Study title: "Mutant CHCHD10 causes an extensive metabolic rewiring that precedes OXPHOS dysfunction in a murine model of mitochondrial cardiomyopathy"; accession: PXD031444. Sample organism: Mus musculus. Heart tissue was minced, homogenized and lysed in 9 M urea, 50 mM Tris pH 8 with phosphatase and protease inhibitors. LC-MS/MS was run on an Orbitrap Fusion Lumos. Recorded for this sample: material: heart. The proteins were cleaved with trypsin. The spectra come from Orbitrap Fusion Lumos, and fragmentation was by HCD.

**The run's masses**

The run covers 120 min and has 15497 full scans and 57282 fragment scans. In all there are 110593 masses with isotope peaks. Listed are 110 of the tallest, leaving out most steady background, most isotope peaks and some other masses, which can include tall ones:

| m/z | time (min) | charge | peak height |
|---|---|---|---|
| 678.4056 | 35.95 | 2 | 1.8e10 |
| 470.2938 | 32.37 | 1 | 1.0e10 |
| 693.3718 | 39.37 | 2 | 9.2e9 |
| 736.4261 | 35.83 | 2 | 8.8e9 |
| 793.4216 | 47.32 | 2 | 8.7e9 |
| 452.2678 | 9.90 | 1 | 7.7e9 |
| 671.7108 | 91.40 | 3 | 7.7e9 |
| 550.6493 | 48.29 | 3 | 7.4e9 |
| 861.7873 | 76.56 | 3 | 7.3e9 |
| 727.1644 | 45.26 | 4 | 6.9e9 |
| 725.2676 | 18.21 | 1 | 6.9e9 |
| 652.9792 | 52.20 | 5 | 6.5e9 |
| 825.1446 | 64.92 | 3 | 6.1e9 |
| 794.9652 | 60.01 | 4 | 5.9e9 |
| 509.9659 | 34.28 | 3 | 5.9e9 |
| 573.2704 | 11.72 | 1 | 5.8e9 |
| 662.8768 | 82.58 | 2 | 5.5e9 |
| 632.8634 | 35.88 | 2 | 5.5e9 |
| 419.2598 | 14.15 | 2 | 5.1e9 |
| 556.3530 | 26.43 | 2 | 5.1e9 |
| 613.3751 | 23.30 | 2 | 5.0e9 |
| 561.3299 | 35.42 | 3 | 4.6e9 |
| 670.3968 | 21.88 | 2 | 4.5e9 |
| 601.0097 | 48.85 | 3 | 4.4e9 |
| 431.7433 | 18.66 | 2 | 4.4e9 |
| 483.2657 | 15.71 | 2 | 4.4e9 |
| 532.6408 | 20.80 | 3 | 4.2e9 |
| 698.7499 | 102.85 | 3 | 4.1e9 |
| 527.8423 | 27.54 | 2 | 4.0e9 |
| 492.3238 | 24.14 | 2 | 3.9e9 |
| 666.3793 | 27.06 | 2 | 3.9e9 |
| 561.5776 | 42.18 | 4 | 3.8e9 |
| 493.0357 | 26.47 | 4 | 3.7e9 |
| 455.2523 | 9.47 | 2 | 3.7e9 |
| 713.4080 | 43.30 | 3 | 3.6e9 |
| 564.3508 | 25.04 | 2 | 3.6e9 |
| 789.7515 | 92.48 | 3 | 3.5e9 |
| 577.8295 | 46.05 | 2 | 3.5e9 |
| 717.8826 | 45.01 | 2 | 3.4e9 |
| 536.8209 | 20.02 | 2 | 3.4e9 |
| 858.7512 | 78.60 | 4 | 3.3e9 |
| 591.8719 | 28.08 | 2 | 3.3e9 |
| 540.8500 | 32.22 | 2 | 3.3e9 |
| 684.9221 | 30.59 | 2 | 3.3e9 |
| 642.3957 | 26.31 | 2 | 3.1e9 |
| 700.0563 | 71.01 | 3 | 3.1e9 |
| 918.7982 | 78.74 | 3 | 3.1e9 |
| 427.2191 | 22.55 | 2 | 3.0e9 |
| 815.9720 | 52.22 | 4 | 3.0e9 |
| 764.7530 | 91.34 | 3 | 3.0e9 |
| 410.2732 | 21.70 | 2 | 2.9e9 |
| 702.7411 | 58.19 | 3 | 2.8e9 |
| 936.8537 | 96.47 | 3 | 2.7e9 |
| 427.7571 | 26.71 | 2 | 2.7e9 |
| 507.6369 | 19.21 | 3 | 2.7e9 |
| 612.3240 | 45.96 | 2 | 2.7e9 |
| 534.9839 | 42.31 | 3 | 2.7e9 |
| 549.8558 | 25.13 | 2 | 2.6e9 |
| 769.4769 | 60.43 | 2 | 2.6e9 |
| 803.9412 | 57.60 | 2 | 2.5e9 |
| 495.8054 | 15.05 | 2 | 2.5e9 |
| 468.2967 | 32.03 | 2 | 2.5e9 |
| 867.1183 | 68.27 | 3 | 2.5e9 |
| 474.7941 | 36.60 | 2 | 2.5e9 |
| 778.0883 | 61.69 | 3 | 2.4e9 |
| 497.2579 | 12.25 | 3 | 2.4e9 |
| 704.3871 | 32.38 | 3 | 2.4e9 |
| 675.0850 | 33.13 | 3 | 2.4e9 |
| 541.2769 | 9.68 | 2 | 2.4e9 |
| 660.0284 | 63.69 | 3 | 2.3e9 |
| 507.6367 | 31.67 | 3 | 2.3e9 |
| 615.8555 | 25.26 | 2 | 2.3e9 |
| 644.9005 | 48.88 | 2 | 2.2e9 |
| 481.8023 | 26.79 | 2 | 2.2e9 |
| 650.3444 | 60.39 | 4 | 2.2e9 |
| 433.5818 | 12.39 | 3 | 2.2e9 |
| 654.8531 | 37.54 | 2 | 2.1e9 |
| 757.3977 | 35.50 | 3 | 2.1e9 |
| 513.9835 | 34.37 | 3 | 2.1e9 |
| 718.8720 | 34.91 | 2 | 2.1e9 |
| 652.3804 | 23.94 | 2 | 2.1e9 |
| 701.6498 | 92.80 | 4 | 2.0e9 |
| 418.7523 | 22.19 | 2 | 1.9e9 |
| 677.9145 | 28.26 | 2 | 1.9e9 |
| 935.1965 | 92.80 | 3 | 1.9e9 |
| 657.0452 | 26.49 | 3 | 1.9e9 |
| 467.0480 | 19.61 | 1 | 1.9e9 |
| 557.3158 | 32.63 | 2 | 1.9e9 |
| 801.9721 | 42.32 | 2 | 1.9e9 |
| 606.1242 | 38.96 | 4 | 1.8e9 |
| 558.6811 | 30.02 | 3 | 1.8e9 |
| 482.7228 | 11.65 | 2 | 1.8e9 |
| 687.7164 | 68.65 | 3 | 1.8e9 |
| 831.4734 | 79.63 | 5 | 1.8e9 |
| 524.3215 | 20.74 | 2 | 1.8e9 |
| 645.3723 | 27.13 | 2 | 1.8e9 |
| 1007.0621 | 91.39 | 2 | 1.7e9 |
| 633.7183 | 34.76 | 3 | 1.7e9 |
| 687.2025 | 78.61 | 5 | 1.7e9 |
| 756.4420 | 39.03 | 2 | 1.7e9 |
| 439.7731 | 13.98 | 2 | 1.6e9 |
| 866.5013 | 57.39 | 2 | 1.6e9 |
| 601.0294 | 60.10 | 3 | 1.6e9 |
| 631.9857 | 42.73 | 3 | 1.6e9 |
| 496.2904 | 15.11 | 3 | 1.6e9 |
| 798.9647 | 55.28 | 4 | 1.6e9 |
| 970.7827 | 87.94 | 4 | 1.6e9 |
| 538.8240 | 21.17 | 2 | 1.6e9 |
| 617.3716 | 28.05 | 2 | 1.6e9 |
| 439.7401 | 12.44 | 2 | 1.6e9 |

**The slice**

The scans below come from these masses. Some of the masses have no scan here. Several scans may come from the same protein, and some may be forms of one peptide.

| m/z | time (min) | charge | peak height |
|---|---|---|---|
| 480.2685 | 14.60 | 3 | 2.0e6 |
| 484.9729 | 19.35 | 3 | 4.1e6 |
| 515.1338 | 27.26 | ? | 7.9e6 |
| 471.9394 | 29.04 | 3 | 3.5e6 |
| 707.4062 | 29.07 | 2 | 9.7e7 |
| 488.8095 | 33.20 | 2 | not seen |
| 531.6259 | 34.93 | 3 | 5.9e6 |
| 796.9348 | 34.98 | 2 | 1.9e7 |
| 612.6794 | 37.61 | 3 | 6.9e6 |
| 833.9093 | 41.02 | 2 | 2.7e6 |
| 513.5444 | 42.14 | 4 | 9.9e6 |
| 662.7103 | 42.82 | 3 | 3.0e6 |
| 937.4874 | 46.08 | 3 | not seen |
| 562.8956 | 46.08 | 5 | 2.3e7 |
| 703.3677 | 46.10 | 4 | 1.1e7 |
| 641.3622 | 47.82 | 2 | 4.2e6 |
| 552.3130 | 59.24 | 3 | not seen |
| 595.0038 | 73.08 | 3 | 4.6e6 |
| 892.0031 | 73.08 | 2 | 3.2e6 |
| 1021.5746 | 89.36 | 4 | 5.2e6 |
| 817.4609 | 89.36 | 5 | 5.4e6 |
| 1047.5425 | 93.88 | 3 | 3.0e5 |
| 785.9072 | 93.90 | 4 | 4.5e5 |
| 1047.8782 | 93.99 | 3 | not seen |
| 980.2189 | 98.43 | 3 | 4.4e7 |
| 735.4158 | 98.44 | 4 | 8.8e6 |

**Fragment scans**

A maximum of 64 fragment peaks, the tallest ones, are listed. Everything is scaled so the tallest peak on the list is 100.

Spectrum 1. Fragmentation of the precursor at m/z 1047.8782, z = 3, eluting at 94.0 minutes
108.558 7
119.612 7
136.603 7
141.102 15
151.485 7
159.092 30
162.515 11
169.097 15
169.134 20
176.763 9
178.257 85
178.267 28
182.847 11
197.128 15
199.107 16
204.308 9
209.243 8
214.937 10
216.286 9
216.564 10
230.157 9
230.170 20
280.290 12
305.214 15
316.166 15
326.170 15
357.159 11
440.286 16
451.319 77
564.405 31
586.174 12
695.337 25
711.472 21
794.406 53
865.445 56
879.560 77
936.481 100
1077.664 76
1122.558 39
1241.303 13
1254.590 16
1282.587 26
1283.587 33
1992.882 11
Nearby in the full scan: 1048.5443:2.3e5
Assignments: 141.102 (int(PA-CO)), 159.092 (immonium W), 169.097 (int(PA)), 169.134 (int(PV-CO)), 197.128 (int(PV)), 199.107 (int(PT)), 305.214 (tag ion), 316.166 (int(PAF)), 326.170 (int(PVE)), 357.159 (int(C[Carbamidomethyl]PV)), 440.286 (y5^2+), 451.319 (y1), 564.405 (y2), 695.337 (b3), 711.472 (y3), 794.406 (b4), 865.445 (b5), 879.560 (y5), 936.481 (b6), 1077.664 (y7), 1122.558 (b7), 1254.590 (a8), 1282.587 (b8), 1283.587 (b8 M+1)
Best hit: [TMTpro]-TC[Carbamidomethyl]EVAAWC[Carbamidomethyl]PVENDAGVPTPAFLK[TMTpro] isolated at M+1
How sure: 0.98

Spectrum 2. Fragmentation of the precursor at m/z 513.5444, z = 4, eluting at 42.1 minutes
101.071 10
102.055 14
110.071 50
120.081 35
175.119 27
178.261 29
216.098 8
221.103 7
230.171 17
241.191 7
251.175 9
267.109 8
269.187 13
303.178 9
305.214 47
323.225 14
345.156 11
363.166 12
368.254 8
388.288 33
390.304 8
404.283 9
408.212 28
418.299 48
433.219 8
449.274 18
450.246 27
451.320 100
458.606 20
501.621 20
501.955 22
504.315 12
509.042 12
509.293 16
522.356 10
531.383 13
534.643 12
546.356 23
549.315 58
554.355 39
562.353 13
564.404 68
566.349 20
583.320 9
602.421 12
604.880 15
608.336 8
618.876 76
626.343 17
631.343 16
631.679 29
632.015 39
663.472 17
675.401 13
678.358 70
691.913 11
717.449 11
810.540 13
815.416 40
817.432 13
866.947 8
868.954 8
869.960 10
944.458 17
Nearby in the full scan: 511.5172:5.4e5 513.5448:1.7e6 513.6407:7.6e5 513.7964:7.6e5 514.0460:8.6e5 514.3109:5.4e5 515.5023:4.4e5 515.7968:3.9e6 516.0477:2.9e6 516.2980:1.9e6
Assignments: 101.071 (immonium Q), 102.055 (immonium E), 110.071 (immonium H), 120.081 (immonium F), 175.119 (y1), 267.109 (int(EH)), 303.178 (y2), 305.214 (tag ion), 390.304 (a1), 408.212 (y6^2+), 418.299 (b1), 433.219 (y3-NH3), 450.246 (y3), 458.606 (b6^3+), 501.621 (b7^3+), 501.955 (b7^3+ M+1), 509.042 (prec-H2O^4+), 509.293 (prec-NH3^4+), 534.643 (b8^3+), 546.356 (b2), 549.315 (y4), 554.355 (b4^2+), 562.353 (int(EK[TMTpro])), 618.876 (b5^2+), 675.401 (b3), 678.358 (y5), 815.416 (y6), 817.432 (y10^2+), 944.458 (y7)
Best hit: [TMTpro]-LQEK[TMTpro]EHEVFQR
How sure: 0.99

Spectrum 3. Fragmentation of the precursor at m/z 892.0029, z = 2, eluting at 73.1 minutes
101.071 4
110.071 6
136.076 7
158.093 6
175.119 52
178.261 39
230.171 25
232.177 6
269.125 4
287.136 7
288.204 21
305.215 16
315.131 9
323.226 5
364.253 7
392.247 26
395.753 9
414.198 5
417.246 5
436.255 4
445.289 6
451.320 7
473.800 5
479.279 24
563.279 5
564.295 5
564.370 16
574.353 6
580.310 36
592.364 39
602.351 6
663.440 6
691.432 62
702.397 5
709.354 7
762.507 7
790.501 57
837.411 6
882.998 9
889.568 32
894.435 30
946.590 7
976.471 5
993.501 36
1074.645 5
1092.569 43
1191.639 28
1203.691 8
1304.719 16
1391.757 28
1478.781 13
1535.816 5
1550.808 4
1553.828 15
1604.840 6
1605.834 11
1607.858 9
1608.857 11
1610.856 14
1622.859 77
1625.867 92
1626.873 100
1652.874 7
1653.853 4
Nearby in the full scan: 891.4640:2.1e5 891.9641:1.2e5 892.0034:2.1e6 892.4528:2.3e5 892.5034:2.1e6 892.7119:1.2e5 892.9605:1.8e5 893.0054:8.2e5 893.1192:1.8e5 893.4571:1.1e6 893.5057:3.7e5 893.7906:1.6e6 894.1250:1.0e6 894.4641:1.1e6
Assignments: 101.071 (immonium Q), 136.076 (immonium Y), 158.093 (y1-NH3), 175.119 (y1), 287.136 (y2-NH3), 305.215 (tag ion), 315.131 (int(GQE)), 364.253 (a1), 392.247 (b1), 414.198 (int(VGQE)), 417.246 (y3), 479.279 (b2), 563.279 (y4-NH3), 564.370 (a3), 574.353 (b3-H2O), 580.310 (y4), 592.364 (b3), 663.440 (a4), 691.432 (b4), 709.354 (y5), 762.507 (a5), 790.501 (b5), 837.411 (y6), 882.998 (prec-H2O^2+), 889.568 (b6), 894.435 (y7), 946.590 (b7), 976.471 (y8-NH3), 993.501 (y8), 1074.645 (b8), 1092.569 (y9), 1191.639 (y10), 1203.691 (b9), 1304.719 (y11), 1391.757 (y12)
Best hit: [TMTpro]-SSLVVVGQEYLER
How sure: 0.99

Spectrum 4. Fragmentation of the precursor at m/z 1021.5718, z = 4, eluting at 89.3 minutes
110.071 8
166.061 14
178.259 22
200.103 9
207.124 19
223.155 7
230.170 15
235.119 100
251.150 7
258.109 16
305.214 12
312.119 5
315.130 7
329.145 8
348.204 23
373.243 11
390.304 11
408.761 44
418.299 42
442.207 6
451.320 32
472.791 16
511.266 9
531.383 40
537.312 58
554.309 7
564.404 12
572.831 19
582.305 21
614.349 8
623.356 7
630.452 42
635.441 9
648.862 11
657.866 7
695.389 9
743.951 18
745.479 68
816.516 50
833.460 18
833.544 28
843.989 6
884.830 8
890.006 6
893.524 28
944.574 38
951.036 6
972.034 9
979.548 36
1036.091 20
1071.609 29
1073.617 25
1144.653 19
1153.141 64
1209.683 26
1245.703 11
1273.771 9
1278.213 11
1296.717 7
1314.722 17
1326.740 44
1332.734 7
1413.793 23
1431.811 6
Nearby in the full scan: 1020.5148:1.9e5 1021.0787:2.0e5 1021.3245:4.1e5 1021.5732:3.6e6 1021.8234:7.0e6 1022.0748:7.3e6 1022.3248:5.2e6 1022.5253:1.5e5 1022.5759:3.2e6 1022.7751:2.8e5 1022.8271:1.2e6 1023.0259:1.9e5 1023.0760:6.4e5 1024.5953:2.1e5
Assignments: 110.071 (immonium H), 200.103 (int(AQ)), 207.124 (int(PH-CO)), 223.155 (int(HI-CO)), 235.119 (int(PH)), 251.150 (int(HI)), 258.109 (int(QE)), 305.214 (tag ion), 315.130 (int(DAQ)), 329.145 (int(AQE)), 348.204 (int(PHI)), 390.304 (a1), 408.761 (y5-NH3^2+), 418.299 (b1), 451.320 (y1), 511.266 (int(PHIY)), 531.383 (b2), 564.404 (y2), 582.305 (int(PHIYA)), 630.452 (b3), 635.441 (y3), 695.389 (int(PHIYAI)), 743.951 (y11^2+), 745.479 (b4), 816.516 (b5), 833.460 (b13^2+), 833.544 (y5), 843.989 (y13^2+), 884.830 (y22^3+), 890.006 (b14^2+), 893.524 (y14^2+), 944.574 (b6), 951.036 (y15^2+), 979.548 (y16^2+), 1036.091 (y17^2+), 1071.609 (y18^2+), 1073.617 (b7), 1144.653 (b8), 1153.141 (y19^2+), 1209.683 (y20^2+), 1245.703 (b9), 1273.771 (y9), 1278.213 (y21^2+), 1314.722 (b10-H2O), 1326.740 (y22^2+), 1332.734 (b10), 1413.793 (b11-H2O), 1431.811 (b11)
Best hit: [TMTpro]-IIVDAQEATSVPHIYAIGDVAEGRPELTPTAIK[TMTpro]
How sure: 0.99

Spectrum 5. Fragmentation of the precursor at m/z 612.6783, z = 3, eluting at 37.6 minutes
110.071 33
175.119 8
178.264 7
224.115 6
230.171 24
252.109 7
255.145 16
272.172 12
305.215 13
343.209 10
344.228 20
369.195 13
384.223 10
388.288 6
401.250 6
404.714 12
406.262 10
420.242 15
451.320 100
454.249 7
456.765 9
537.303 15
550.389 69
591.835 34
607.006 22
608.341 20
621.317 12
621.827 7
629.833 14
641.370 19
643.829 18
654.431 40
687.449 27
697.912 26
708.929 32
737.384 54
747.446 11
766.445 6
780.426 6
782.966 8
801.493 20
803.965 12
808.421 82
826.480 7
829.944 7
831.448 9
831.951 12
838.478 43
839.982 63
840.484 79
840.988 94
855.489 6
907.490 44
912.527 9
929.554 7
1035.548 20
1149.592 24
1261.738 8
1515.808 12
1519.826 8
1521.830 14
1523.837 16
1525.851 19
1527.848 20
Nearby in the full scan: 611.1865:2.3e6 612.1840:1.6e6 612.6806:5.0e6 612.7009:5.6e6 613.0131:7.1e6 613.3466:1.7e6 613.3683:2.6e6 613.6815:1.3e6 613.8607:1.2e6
Assignments: 110.071 (immonium H), 224.115 (int(NH-CO)), 252.109 (int(NH)), 305.215 (tag ion), 344.228 (y3^2+), 401.250 (y4^2+), 406.262 (b1), 451.320 (y1), 456.765 (y5-NH3^2+), 537.303 (b2), 550.389 (y2), 607.006 (prec-NH3^3+), 608.341 (b3), 641.370 (y9-H2O^2+), 643.829 (b9^2+), 687.449 (y3), 737.384 (b4), 780.426 (a5), 801.493 (y4), 808.421 (b5), 907.490 (b6), 912.527 (y5-NH3), 929.554 (y5), 1035.548 (b7), 1149.592 (b8)
Best hit: [TMTpro]-TMAEAVQNHVK[TMTpro]
How sure: 0.90

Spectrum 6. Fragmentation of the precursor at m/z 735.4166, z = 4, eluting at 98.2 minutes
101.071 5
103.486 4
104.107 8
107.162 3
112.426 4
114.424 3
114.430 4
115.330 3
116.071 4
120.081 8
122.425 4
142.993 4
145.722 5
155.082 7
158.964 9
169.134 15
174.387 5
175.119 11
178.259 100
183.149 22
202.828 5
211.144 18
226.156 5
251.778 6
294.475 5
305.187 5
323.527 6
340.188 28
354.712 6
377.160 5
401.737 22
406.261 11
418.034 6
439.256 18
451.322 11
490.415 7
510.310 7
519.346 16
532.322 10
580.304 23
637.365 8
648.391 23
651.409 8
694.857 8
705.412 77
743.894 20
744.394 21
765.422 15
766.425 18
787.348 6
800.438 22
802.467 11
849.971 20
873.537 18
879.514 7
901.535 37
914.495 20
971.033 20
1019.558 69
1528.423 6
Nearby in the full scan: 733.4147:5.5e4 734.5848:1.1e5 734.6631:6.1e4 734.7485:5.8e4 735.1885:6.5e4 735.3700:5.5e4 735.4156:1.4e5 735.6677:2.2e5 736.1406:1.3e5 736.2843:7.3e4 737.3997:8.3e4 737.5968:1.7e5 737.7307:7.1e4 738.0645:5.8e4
Assignments: 101.071 (immonium Q), 120.081 (immonium F), 155.082 (int(GP)), 175.119 (y1), 183.149 (int(PL-CO)), 211.144 (int(PL)), 340.188 (int(PLE)), 401.737 (y6^2+), 406.261 (b1), 439.256 (int(VPLE)), 519.346 (b2), 532.322 (y4), 580.304 (y9^2+), 648.391 (b3), 651.409 (int(PLEVIV)), 705.412 (b4), 743.894 (y12^2+), 744.394 (y12^2+ M+1), 800.438 (y13^2+), 802.467 (b5), 849.971 (y14^2+), 873.537 (a6), 901.535 (b6), 914.495 (y15^2+), 971.033 (y16^2+), 1019.558 (y17^2+)
Best hit: [TMTpro]-TLEGPVPLEVIVIDQNDNRPIFR
How sure: 0.99

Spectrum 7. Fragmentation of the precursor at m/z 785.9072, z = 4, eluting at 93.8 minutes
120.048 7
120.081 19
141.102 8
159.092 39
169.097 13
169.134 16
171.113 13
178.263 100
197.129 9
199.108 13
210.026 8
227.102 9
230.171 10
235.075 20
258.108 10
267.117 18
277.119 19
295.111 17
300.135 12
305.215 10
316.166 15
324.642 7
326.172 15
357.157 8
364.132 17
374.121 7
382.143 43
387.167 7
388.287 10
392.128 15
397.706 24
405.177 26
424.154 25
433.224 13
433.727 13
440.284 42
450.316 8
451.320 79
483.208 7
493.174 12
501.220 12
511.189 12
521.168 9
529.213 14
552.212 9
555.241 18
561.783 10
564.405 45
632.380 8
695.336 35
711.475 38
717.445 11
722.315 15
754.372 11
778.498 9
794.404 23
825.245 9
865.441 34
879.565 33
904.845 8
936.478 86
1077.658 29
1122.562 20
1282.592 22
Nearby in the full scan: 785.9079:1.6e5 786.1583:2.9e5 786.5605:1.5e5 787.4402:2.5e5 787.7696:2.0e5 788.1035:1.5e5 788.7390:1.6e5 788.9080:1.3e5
Assignments: 120.081 (immonium F), 141.102 (int(PA-CO)), 159.092 (immonium W), 169.097 (int(PA)), 169.134 (int(PV-CO)), 171.113 (int(VA)), 197.129 (int(PV)), 199.108 (int(PT)), 305.215 (tag ion), 316.166 (int(PAF)), 326.172 (int(PVE)), 357.157 (int(C[Carbamidomethyl]PV)), 440.284 (y5^2+), 451.320 (y1), 555.241 (int(PVEND)), 564.405 (y2), 695.336 (b3), 711.475 (y3), 794.404 (b4), 865.441 (b5), 879.565 (y5), 936.478 (b6), 1077.658 (y7), 1122.562 (b7), 1282.592 (b8)
Best hit: [TMTpro]-TC[Carbamidomethyl]EVAAWC[Carbamidomethyl]PVENDAGVPTPAFLK[TMTpro]
How sure: 0.99

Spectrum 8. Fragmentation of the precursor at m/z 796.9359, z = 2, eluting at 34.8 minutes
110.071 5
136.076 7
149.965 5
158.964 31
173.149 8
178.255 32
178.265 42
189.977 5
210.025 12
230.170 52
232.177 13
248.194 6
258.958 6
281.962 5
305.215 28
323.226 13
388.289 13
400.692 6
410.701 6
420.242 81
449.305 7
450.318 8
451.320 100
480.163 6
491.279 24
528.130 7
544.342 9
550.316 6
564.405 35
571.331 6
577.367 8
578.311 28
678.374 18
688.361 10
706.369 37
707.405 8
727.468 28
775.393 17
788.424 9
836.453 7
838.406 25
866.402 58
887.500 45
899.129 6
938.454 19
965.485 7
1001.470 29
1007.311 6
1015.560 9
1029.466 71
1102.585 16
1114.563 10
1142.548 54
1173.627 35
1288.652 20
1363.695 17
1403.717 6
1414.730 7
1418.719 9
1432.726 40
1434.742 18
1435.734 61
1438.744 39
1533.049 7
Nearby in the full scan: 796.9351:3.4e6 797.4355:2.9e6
Assignments: 136.076 (immonium Y), 305.215 (tag ion), 420.242 (b1), 451.320 (y1), 491.279 (b2), 550.316 (a3), 564.405 (y2), 578.311 (b3), 678.374 (a4), 688.361 (b4-H2O), 706.369 (b4), 727.468 (y3), 788.424 (prec-NH3^2+), 838.406 (a5), 866.402 (b5), 887.500 (y4), 1001.470 (a6), 1015.560 (y5), 1029.466 (b6), 1102.585 (y6), 1142.548 (b7), 1173.627 (y7)
Best hit: [TMTpro]-DASQC[Carbamidomethyl]YIK[TMTpro]
How sure: 0.99

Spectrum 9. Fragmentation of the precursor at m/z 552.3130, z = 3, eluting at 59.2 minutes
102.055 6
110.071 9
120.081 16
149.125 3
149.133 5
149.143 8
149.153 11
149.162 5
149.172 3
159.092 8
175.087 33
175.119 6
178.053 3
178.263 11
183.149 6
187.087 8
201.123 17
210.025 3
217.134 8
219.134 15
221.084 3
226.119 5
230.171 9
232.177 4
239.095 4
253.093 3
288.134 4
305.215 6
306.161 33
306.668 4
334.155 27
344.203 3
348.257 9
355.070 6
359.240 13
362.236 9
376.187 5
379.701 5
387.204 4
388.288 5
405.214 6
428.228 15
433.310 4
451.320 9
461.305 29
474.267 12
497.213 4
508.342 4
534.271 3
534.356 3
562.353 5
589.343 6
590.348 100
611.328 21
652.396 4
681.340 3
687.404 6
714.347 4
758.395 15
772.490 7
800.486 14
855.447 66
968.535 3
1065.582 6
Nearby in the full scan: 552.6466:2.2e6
Assignments: 102.055 (immonium E), 110.071 (immonium H), 120.081 (immonium F), 175.119 (y1), 253.093 (int(HD)), 305.215 (tag ion), 359.240 (y3), 362.236 (b1), 379.701 (y6^2+), 428.228 (y7^2+), 433.310 (a2), 461.305 (b2), 474.267 (y4), 497.213 (int(PFHD)), 562.353 (a3), 590.348 (b3), 611.328 (y5), 681.340 (int(PFHDLA)), 687.404 (b4), 758.395 (y6), 772.490 (a5), 800.486 (b5), 855.447 (y7), 968.535 (y8), 1065.582 (y9)
Best hit: [TMTpro]-GVEPLPFHDLAR
How sure: 0.99

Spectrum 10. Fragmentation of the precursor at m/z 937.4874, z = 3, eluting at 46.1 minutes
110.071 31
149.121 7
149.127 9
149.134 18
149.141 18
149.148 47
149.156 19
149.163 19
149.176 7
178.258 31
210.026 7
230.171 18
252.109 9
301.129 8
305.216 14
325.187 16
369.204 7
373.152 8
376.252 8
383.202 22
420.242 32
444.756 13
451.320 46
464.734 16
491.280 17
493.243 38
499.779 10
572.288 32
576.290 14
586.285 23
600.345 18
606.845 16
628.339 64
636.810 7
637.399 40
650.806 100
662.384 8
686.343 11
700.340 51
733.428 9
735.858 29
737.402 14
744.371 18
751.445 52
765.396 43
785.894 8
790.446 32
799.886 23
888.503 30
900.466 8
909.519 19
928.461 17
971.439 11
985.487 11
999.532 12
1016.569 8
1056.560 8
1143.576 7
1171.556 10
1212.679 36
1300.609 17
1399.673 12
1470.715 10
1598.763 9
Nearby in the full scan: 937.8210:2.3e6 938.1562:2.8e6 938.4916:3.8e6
Assignments: 110.071 (immonium H), 252.109 (int(HN)), 301.129 (int(HY)), 305.216 (tag ion), 325.187 (int(QPV)), 373.152 (int(GWE)), 383.202 (b4^2+), 420.242 (b1), 444.756 (y4^2+), 451.320 (y1), 464.734 (b5^2+), 491.280 (b2), 493.243 (b6^2+), 576.290 (int(PVQHN)), 586.285 (b7^2+), 600.345 (a3), 606.845 (y7^2+), 628.339 (b3), 637.399 (y2), 650.806 (b8^2+), 700.340 (b9^2+), 733.428 (y3-H2O), 735.858 (b10^2+), 737.402 (a4), 751.445 (y3), 765.396 (b4), 799.886 (b11^2+), 888.503 (y4), 900.466 (a5), 928.461 (b5), 985.487 (b6), 999.532 (y5-NH3), 1016.569 (y5), 1171.556 (b7), 1212.679 (y7), 1300.609 (b8), 1399.673 (b9), 1470.715 (b10), 1598.763 (b11)
Best hit: [TMTpro]-DAHHYGWEVAQPVQHNWK[TMTpro]
How sure: 0.99

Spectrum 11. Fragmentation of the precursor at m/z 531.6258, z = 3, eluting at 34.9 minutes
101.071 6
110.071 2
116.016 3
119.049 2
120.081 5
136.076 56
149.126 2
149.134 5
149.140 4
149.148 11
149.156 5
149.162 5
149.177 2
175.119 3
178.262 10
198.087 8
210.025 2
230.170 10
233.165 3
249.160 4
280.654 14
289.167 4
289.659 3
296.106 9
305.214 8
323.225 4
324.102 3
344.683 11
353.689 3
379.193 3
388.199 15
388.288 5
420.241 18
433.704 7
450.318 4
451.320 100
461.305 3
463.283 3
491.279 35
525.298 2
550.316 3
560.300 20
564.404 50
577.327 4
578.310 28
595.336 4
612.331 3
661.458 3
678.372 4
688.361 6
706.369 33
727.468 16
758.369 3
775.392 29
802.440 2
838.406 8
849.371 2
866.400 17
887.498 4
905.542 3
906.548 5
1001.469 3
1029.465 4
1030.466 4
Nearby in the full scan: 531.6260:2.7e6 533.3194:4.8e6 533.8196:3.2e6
Same neutral mass as scan 8, at another charge and at about the same time. The peaks in common include scan 8's b3, b4, b5, b6, y1, y2, y3 and y4.
Assignments: 101.071 (immonium Q), 136.076 (immonium Y), 296.106 (int(C[Carbamidomethyl]Y-CO)), 305.214 (tag ion), 324.102 (int(C[Carbamidomethyl]Y)), 420.241 (b1), 451.320 (y1), 463.283 (a2), 491.279 (b2), 550.316 (a3), 560.300 (b3-H2O), 564.404 (y2), 578.310 (b3), 678.372 (a4), 688.361 (b4-H2O), 706.369 (b4), 727.468 (y3), 838.406 (a5), 849.371 (b5-NH3), 866.400 (b5), 887.498 (y4), 1001.469 (a6), 1029.465 (b6), 1030.466 (b6 M+1)
Best hit: [TMTpro]-DASQC[Carbamidomethyl]YIK[TMTpro]
How sure: 0.99

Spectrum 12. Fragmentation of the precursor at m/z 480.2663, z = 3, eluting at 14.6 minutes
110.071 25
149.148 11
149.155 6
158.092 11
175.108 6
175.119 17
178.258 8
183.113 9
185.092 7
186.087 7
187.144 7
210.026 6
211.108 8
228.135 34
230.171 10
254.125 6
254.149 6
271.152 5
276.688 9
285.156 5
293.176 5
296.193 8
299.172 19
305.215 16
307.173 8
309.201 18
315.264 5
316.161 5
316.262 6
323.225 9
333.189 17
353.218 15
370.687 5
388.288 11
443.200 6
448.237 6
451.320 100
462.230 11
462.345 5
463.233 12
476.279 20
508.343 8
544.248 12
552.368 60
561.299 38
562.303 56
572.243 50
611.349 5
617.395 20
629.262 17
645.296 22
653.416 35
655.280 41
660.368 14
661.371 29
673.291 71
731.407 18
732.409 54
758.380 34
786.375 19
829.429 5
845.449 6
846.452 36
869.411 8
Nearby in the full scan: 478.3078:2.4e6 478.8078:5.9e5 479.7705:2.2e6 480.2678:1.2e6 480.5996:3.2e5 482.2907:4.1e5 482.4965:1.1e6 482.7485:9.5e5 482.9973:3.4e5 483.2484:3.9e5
Assignments: 254.125 (b2-NH3), 271.152 (b2), 276.688 (y2^2+), 305.215 (tag ion), 443.200 (b4), 451.320 (y1), 544.248 (a5), 552.368 (y2), 572.243 (b5), 645.296 (a6), 653.416 (y3), 655.280 (b6-H2O), 673.291 (b6), 758.380 (a7), 786.375 (b7), 869.411 (b8-H2O)
Best hit: NRDGETLTTK[TMTpro]
How sure: 0.99

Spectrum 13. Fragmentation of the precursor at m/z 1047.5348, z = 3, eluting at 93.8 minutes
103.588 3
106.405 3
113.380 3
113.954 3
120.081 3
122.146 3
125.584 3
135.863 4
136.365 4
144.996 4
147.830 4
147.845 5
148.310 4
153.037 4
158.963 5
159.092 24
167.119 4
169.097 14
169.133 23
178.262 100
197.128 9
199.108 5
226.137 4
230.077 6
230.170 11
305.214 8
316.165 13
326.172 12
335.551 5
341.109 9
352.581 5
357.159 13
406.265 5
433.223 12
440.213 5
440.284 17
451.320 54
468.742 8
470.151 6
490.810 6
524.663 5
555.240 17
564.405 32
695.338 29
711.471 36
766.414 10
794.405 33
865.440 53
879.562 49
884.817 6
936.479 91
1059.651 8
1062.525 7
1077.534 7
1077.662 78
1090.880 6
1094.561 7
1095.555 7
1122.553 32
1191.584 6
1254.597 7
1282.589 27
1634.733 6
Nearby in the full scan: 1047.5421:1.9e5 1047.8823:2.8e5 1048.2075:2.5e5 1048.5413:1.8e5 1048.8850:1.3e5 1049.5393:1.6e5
The same neutral mass as scan 7, at another charge and at about the same time. The peaks in common include that scan's b7, b8, y1, y2, y3, y5, y5^2+ and y7.
Assignments: 120.081 (immonium F), 159.092 (immonium W), 169.097 (int(PA)), 169.133 (int(PV-CO)), 197.128 (int(PV)), 199.108 (int(PT)), 230.077 (int(ND)), 305.214 (tag ion), 316.165 (int(PAF)), 326.172 (int(PVE)), 357.159 (int(C[Carbamidomethyl]PV)), 406.265 (b1), 440.213 (int(PVEN)), 440.284 (y5^2+), 451.320 (y1), 490.810 (y6^2+), 555.240 (int(PVEND)), 564.405 (y2), 695.338 (b3), 711.471 (y3), 766.414 (a4), 794.405 (b4), 865.440 (b5), 879.562 (y5), 936.479 (b6), 1059.651 (y7-H2O), 1077.662 (y7), 1094.561 (y17-NH3^2+), 1122.553 (b7), 1254.597 (a8), 1282.589 (b8)
Best hit: [TMTpro]-TC[Carbamidomethyl]EVAAWC[Carbamidomethyl]PVENDAGVPTPAFLK[TMTpro]
How sure: 0.90

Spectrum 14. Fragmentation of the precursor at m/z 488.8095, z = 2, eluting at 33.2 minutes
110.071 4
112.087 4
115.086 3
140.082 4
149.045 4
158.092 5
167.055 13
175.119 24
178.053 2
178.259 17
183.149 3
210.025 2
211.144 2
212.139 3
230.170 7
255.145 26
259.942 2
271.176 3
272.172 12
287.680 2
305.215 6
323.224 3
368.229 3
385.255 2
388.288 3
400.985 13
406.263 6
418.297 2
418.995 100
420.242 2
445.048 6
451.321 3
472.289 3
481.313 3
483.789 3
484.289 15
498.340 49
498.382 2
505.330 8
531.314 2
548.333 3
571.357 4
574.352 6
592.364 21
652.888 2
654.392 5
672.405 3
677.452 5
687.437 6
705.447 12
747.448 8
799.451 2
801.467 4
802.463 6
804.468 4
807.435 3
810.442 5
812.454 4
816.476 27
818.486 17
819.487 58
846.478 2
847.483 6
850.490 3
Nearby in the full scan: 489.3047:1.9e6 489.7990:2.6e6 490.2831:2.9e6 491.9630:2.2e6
Assignments: no ion series assigned
Best hit: unidentified

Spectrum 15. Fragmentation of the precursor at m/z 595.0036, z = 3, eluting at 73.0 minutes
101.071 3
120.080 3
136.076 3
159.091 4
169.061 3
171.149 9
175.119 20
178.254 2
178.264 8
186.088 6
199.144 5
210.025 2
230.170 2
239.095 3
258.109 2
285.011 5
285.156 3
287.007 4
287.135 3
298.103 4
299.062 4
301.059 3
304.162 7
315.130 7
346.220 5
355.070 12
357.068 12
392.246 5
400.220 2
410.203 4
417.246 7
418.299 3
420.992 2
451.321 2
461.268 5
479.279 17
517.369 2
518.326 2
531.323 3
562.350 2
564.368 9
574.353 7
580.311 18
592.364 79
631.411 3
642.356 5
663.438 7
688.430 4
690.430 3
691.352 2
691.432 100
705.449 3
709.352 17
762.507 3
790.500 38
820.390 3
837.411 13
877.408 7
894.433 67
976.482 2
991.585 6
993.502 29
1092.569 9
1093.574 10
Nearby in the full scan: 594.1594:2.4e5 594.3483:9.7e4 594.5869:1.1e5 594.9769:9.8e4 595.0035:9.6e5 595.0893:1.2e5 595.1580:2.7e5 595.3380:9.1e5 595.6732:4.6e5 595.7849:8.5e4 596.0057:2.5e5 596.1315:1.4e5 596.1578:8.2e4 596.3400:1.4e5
Same neutral mass as scan 3, at another charge and at about the same time. Shared peaks include scan 3's y1, y3, y4, y5, y6, y7, y8 and y9.
Assignments: 101.071 (immonium Q), 136.076 (immonium Y), 171.149 (int(VV-CO)), 175.119 (y1), 186.088 (int(GQ)), 199.144 (int(VV)), 258.109 (int(QE)), 285.156 (int(VGQ)), 287.135 (y2-NH3), 304.162 (y2), 315.130 (int(GQE)), 392.246 (b1), 400.220 (y3-NH3), 410.203 (y6-H2O^2+), 417.246 (y3), 461.268 (b2-H2O), 479.279 (b2), 564.368 (a3), 574.353 (b3-H2O), 580.311 (y4), 592.364 (b3), 663.438 (a4), 691.432 (b4), 709.352 (y5), 762.507 (a5), 790.500 (b5), 820.390 (y6-NH3), 837.411 (y6), 877.408 (y7-NH3), 894.433 (y7), 976.482 (y8-NH3), 993.502 (y8), 1092.569 (y9), 1093.574 (y9 M+1)
Best hit: [TMTpro]-SSLVVVGQEYLER
How sure: 0.99

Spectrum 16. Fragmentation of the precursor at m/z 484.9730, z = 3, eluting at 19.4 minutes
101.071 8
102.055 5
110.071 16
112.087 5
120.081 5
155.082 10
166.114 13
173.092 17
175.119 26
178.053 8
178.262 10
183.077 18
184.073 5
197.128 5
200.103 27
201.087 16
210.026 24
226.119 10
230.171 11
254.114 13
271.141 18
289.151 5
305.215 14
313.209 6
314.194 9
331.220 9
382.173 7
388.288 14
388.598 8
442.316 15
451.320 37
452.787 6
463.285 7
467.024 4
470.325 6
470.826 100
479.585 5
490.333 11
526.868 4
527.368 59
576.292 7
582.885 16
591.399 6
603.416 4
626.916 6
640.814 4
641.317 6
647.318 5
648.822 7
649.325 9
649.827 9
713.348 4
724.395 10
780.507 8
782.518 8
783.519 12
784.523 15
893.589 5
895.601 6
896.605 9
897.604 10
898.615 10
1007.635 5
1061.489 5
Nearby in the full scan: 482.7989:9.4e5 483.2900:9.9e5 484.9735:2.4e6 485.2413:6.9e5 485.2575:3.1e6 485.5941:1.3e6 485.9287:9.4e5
Assignments: 101.071 (immonium Q), 102.055 (a1), 173.092 (a2), 183.077 (b2-H2O), 200.103 (int(AQ)), 201.087 (b2), 254.114 (b3-H2O), 271.141 (int(AAQ)), 305.215 (tag ion), 382.173 (b4-H2O), 442.316 (y2^2+), 451.320 (y1), 470.826 (y3^2+), 490.333 (int(GK[TMTpro])), 527.368 (y4^2+), 582.885 (y5-NH3^2+), 591.399 (y5^2+), 603.416 (int(LGK[TMTpro])), 626.916 (y6^2+)
Best hit: EAAQLGK[TMTpro]K[TMTpro]
How sure: 0.99

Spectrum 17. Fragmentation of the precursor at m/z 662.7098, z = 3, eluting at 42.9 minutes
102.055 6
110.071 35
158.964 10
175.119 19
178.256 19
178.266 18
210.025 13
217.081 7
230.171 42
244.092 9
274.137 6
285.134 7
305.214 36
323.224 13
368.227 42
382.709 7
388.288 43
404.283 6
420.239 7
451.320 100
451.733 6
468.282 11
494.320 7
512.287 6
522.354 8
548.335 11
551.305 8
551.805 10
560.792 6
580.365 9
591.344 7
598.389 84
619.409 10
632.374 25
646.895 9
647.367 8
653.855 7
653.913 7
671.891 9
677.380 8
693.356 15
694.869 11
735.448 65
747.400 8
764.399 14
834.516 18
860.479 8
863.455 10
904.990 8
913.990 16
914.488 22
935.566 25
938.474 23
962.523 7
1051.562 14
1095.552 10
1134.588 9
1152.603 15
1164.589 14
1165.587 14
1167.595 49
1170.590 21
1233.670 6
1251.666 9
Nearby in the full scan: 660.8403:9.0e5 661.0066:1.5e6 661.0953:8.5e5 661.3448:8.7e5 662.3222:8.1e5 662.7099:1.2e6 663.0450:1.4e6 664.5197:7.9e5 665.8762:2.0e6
Assignments: 102.055 (immonium E), 110.071 (immonium H), 217.081 (int(SE)), 244.092 (b3-H2O), 285.134 (int(HF)), 305.214 (tag ion), 368.227 (y3^2+), 451.320 (y1), 468.282 (y5^2+), 548.335 (int(DK[TMTpro])), 598.389 (y2), 677.380 (int(EDK[TMTpro])), 694.869 (b10^2+), 735.448 (y3), 834.516 (y4), 935.566 (y5), 938.474 (b6), 1051.562 (b7), 1134.588 (b8-H2O), 1152.603 (b8), 1233.670 (b9-H2O), 1251.666 (b9)
Best hit: SSSEDK[TMTpro]ITVHFK[TMTpro]
How sure: 0.99

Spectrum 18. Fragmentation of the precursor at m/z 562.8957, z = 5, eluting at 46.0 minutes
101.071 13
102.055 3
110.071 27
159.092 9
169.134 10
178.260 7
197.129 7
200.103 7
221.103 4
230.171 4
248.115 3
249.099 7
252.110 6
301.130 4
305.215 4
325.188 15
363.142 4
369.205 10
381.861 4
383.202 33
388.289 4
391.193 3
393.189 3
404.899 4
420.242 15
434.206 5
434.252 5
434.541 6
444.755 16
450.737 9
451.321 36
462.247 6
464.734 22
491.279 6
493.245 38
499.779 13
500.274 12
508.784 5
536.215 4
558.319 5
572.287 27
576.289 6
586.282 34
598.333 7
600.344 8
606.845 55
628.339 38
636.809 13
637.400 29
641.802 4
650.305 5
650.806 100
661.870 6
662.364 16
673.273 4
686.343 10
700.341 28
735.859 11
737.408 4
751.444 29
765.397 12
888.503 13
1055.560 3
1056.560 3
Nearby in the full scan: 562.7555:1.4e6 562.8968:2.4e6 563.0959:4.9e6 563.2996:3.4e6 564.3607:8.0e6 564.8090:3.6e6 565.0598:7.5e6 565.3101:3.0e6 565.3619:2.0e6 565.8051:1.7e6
The same neutral mass as scan 10, at another charge and at about the same time. The peaks in common include scan 10's b9^2+, b10^2+, y1, y2, y3, y4, y4^2+ and y7^2+.
Assignments: 101.071 (immonium Q), 102.055 (immonium E), 110.071 (immonium H), 159.092 (immonium W), 169.134 (int(PV-CO)), 197.129 (int(PV)), 200.103 (int(AQ)), 252.110 (int(HN)), 301.130 (int(HY)), 305.215 (tag ion), 325.188 (int(QPV)), 383.202 (b4^2+), 391.193 (b7^3+), 404.899 (y7^3+), 420.242 (b1), 434.206 (b8^3+), 434.541 (b8^3+ M+1), 444.755 (y4^2+), 451.321 (y1), 462.247 (int(PVQH)), 464.734 (b5^2+), 491.279 (b2), 493.245 (b6^2+), 500.274 (y5-NH3^2+), 508.784 (y5^2+), 536.215 (int(YGWE)), 558.319 (y6^2+), 576.289 (int(PVQHN)), 586.282 (b7^2+), 598.333 (y7-NH3^2+), 600.344 (a3), 606.845 (y7^2+), 628.339 (b3), 637.400 (y2), 641.802 (b8-H2O^2+), 650.806 (b8^2+), 662.364 (y8-NH3^2+), 700.341 (b9^2+), 735.859 (b10^2+), 737.408 (a4), 751.444 (y3), 765.397 (b4), 888.503 (y4)
Best hit: [TMTpro]-DAHHYGWEVAQPVQHNWK[TMTpro]
How sure: 0.99

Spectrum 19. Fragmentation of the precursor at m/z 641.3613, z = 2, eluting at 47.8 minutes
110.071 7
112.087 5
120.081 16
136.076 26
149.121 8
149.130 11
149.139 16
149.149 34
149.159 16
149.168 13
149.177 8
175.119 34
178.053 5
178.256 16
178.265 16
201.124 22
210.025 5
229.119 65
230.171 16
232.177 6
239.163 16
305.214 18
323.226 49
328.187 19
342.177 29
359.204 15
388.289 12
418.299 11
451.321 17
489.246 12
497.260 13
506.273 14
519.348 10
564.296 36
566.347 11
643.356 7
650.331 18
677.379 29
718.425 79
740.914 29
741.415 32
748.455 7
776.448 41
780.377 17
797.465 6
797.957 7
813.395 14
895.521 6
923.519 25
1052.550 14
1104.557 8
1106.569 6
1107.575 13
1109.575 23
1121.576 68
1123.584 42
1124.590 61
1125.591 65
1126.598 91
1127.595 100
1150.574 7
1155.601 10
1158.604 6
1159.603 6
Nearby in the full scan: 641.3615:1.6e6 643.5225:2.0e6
Assignments: 112.087 (immonium R-NH3), 120.081 (immonium F), 175.119 (y1), 305.214 (tag ion), 328.187 (int(DLV)), 342.177 (y3-NH3), 359.204 (y3), 489.246 (y4-NH3), 506.273 (y4), 564.296 (b3), 677.379 (b4), 718.425 (y6), 748.455 (a5), 776.448 (b5), 895.521 (a6), 923.519 (b6)
Best hit: [TMTpro]-GSDLVFPSR
How sure: 0.99

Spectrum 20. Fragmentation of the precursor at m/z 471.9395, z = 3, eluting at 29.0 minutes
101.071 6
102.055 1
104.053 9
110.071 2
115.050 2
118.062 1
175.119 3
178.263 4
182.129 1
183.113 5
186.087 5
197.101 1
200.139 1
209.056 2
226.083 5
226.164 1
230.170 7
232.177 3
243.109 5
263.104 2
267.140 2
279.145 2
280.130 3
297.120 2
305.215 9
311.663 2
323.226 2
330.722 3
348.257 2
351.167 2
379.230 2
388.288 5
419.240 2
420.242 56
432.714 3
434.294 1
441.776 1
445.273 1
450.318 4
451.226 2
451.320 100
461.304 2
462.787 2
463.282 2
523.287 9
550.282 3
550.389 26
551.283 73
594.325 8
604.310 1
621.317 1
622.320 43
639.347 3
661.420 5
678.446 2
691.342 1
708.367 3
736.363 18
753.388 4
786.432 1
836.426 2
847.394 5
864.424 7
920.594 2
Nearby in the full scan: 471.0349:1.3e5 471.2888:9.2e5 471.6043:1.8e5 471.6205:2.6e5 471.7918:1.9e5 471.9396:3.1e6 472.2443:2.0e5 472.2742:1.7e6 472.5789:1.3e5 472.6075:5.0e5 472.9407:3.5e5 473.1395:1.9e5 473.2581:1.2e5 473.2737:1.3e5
Assignments: 101.071 (immonium Q), 104.053 (immonium M), 186.087 (int(AN)), 226.164 (y1^2+), 243.109 (int(NQ)), 305.215 (tag ion), 420.242 (b1), 434.294 (y1-NH3), 451.320 (y1), 523.287 (a2), 550.389 (y2), 551.283 (b2), 594.325 (a3), 604.310 (b3-H2O), 622.320 (b3), 661.420 (y3-NH3), 678.446 (y3), 708.367 (a4), 736.363 (b4), 836.426 (a5), 847.394 (b5-NH3), 864.424 (b5)
Best hit: [TMTpro]-DMANQVK[TMTpro]
How sure: 0.99

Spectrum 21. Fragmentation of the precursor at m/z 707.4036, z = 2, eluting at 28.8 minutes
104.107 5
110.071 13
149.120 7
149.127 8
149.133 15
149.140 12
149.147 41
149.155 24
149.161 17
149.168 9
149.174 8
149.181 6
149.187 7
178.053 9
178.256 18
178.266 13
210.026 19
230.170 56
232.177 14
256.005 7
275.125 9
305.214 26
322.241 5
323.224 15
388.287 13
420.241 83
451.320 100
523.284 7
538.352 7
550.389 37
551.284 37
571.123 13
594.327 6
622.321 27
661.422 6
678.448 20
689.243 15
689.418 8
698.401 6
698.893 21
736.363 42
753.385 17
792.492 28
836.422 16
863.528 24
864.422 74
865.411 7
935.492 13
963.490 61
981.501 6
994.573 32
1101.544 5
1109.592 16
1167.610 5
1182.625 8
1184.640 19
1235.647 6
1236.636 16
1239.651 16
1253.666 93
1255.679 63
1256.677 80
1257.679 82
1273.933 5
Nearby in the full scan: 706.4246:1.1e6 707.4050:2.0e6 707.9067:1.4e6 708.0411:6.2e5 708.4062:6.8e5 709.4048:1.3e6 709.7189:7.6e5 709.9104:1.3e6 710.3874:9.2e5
Same neutral mass as scan 20, in a different charge state and at about the same time. Shared peaks include scan 20's b1, b2, b3, b4, b5, y1, y2 and y3.
Assignments: 305.214 (tag ion), 420.241 (b1), 451.320 (y1), 523.284 (a2), 550.389 (y2), 551.284 (b2), 594.327 (a3), 622.321 (b3), 661.422 (y3-NH3), 678.448 (y3), 698.401 (prec-H2O^2+), 698.893 (prec-NH3^2+), 736.363 (b4), 792.492 (y4), 836.422 (a5), 863.528 (y5), 864.422 (b5), 935.492 (a6), 963.490 (b6), 994.573 (y6)
Best hit: [TMTpro]-DMANQVK[TMTpro]
How sure: 0.99

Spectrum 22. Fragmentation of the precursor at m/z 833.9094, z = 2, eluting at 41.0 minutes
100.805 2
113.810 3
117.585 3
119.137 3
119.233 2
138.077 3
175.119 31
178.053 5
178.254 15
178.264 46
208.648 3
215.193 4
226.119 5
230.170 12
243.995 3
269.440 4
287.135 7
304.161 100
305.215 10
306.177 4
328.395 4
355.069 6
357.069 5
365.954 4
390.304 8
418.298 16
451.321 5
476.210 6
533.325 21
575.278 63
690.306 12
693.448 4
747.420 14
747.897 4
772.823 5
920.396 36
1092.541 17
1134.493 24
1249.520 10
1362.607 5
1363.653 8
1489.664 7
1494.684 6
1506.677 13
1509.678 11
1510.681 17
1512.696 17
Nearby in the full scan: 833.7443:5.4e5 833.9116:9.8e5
Assignments: 175.119 (y1), 287.135 (y2-NH3), 304.161 (y2), 305.215 (tag ion), 390.304 (a1), 418.298 (b1), 476.210 (y4), 533.325 (b2), 575.278 (y5), 690.306 (y6), 747.420 (b4), 920.396 (y8), 1092.541 (b7), 1134.493 (y10), 1249.520 (y11), 1363.653 (b10)
Best hit: [TMTpro]-IDVDTEDVGDER
How sure: 0.99

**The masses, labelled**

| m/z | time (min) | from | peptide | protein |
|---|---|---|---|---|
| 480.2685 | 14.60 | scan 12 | NRDGETLTTK[TMTpro] | Fdx1 |
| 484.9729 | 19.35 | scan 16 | EAAQLGK[TMTpro]K[TMTpro] | Txnrd2 |
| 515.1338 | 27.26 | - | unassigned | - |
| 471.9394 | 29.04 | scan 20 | [TMTpro]-DMANQVK[TMTpro] | Park7 |
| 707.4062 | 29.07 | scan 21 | [TMTpro]-DMANQVK[TMTpro] | Park7 |
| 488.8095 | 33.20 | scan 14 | unassigned | - |
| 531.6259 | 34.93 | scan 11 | [TMTpro]-DASQC[Carbamidomethyl]YIK[TMTpro] | Txnrd2 |
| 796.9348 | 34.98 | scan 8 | [TMTpro]-DASQC[Carbamidomethyl]YIK[TMTpro] | Txnrd2 |
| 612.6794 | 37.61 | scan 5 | [TMTpro]-TMAEAVQNHVK[TMTpro] | Txnrd2 |
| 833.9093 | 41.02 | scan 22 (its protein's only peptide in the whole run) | [TMTpro]-IDVDTEDVGDER | Tdrkh (rests on one peptide) |
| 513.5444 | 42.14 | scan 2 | [TMTpro]-LQEK[TMTpro]EHEVFQR | Dnaja2 |
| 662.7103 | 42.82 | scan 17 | SSSEDK[TMTpro]ITVHFK[TMTpro] | Fdx1 |
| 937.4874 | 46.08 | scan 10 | [TMTpro]-DAHHYGWEVAQPVQHNWK[TMTpro] | Txnrd2 |
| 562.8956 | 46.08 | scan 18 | [TMTpro]-DAHHYGWEVAQPVQHNWK[TMTpro] | Txnrd2 |
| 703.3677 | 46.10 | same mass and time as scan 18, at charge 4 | [TMTpro]-DAHHYGWEVAQPVQHNWK[TMTpro] | Txnrd2 |
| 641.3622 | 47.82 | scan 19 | [TMTpro]-GSDLVFPSR | Ppp2r3d |
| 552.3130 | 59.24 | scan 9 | [TMTpro]-GVEPLPFHDLAR | Ppp2r3d |
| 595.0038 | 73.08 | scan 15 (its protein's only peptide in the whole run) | [TMTpro]-SSLVVVGQEYLER | Acsf3 (rests on one peptide) |
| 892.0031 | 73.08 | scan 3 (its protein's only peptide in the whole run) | [TMTpro]-SSLVVVGQEYLER | Acsf3 (rests on one peptide) |
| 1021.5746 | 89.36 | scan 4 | [TMTpro]-IIVDAQEATSVPHIYAIGDVAEGRPELTPTAIK[TMTpro] | Txnrd2 |
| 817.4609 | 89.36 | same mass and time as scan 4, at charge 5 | [TMTpro]-IIVDAQEATSVPHIYAIGDVAEGRPELTPTAIK[TMTpro] | Txnrd2 |
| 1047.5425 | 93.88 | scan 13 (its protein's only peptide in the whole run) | [TMTpro]-TC[Carbamidomethyl]EVAAWC[Carbamidomethyl]PVENDAGVPTPAFLK[TMTpro] | P2rx4 (rests on one peptide) |
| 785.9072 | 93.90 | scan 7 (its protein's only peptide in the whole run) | [TMTpro]-TC[Carbamidomethyl]EVAAWC[Carbamidomethyl]PVENDAGVPTPAFLK[TMTpro] | P2rx4 (rests on one peptide) |
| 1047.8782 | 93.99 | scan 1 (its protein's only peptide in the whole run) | [TMTpro]-TC[Carbamidomethyl]EVAAWC[Carbamidomethyl]PVENDAGVPTPAFLK[TMTpro] isolated at M+1 | P2rx4 (rests on one peptide) |
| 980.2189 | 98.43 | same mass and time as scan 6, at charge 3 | [TMTpro]-TLEGPVPLEVIVIDQNDNRPIFR | Cdh13 |
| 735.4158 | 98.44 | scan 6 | [TMTpro]-TLEGPVPLEVIVIDQNDNRPIFR | Cdh13 |

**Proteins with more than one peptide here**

- Scans 4, 5, 8, 10, 11, 16 and 18: 5 peptides of Thioredoxin reductase 2, mitochondrial (Txnrd2, Q9JLT4). These scans cover residues 57-64, 109-137, 341-373 and 442-449 of its 524 residues.
- Scans 9 and 19: 2 peptides of Serine/threonine-protein phosphatase 2A regulatory subunit B'' subunit delta (Ppp2r3d, Q9Z176). These scans cover residues 29-37 and 371-382 of its 491 residues.
- Scans 12 and 17: 2 peptides of Adrenodoxin, mitochondrial (Fdx1, P46656). These scans cover residues 65-86 of its 188 residues.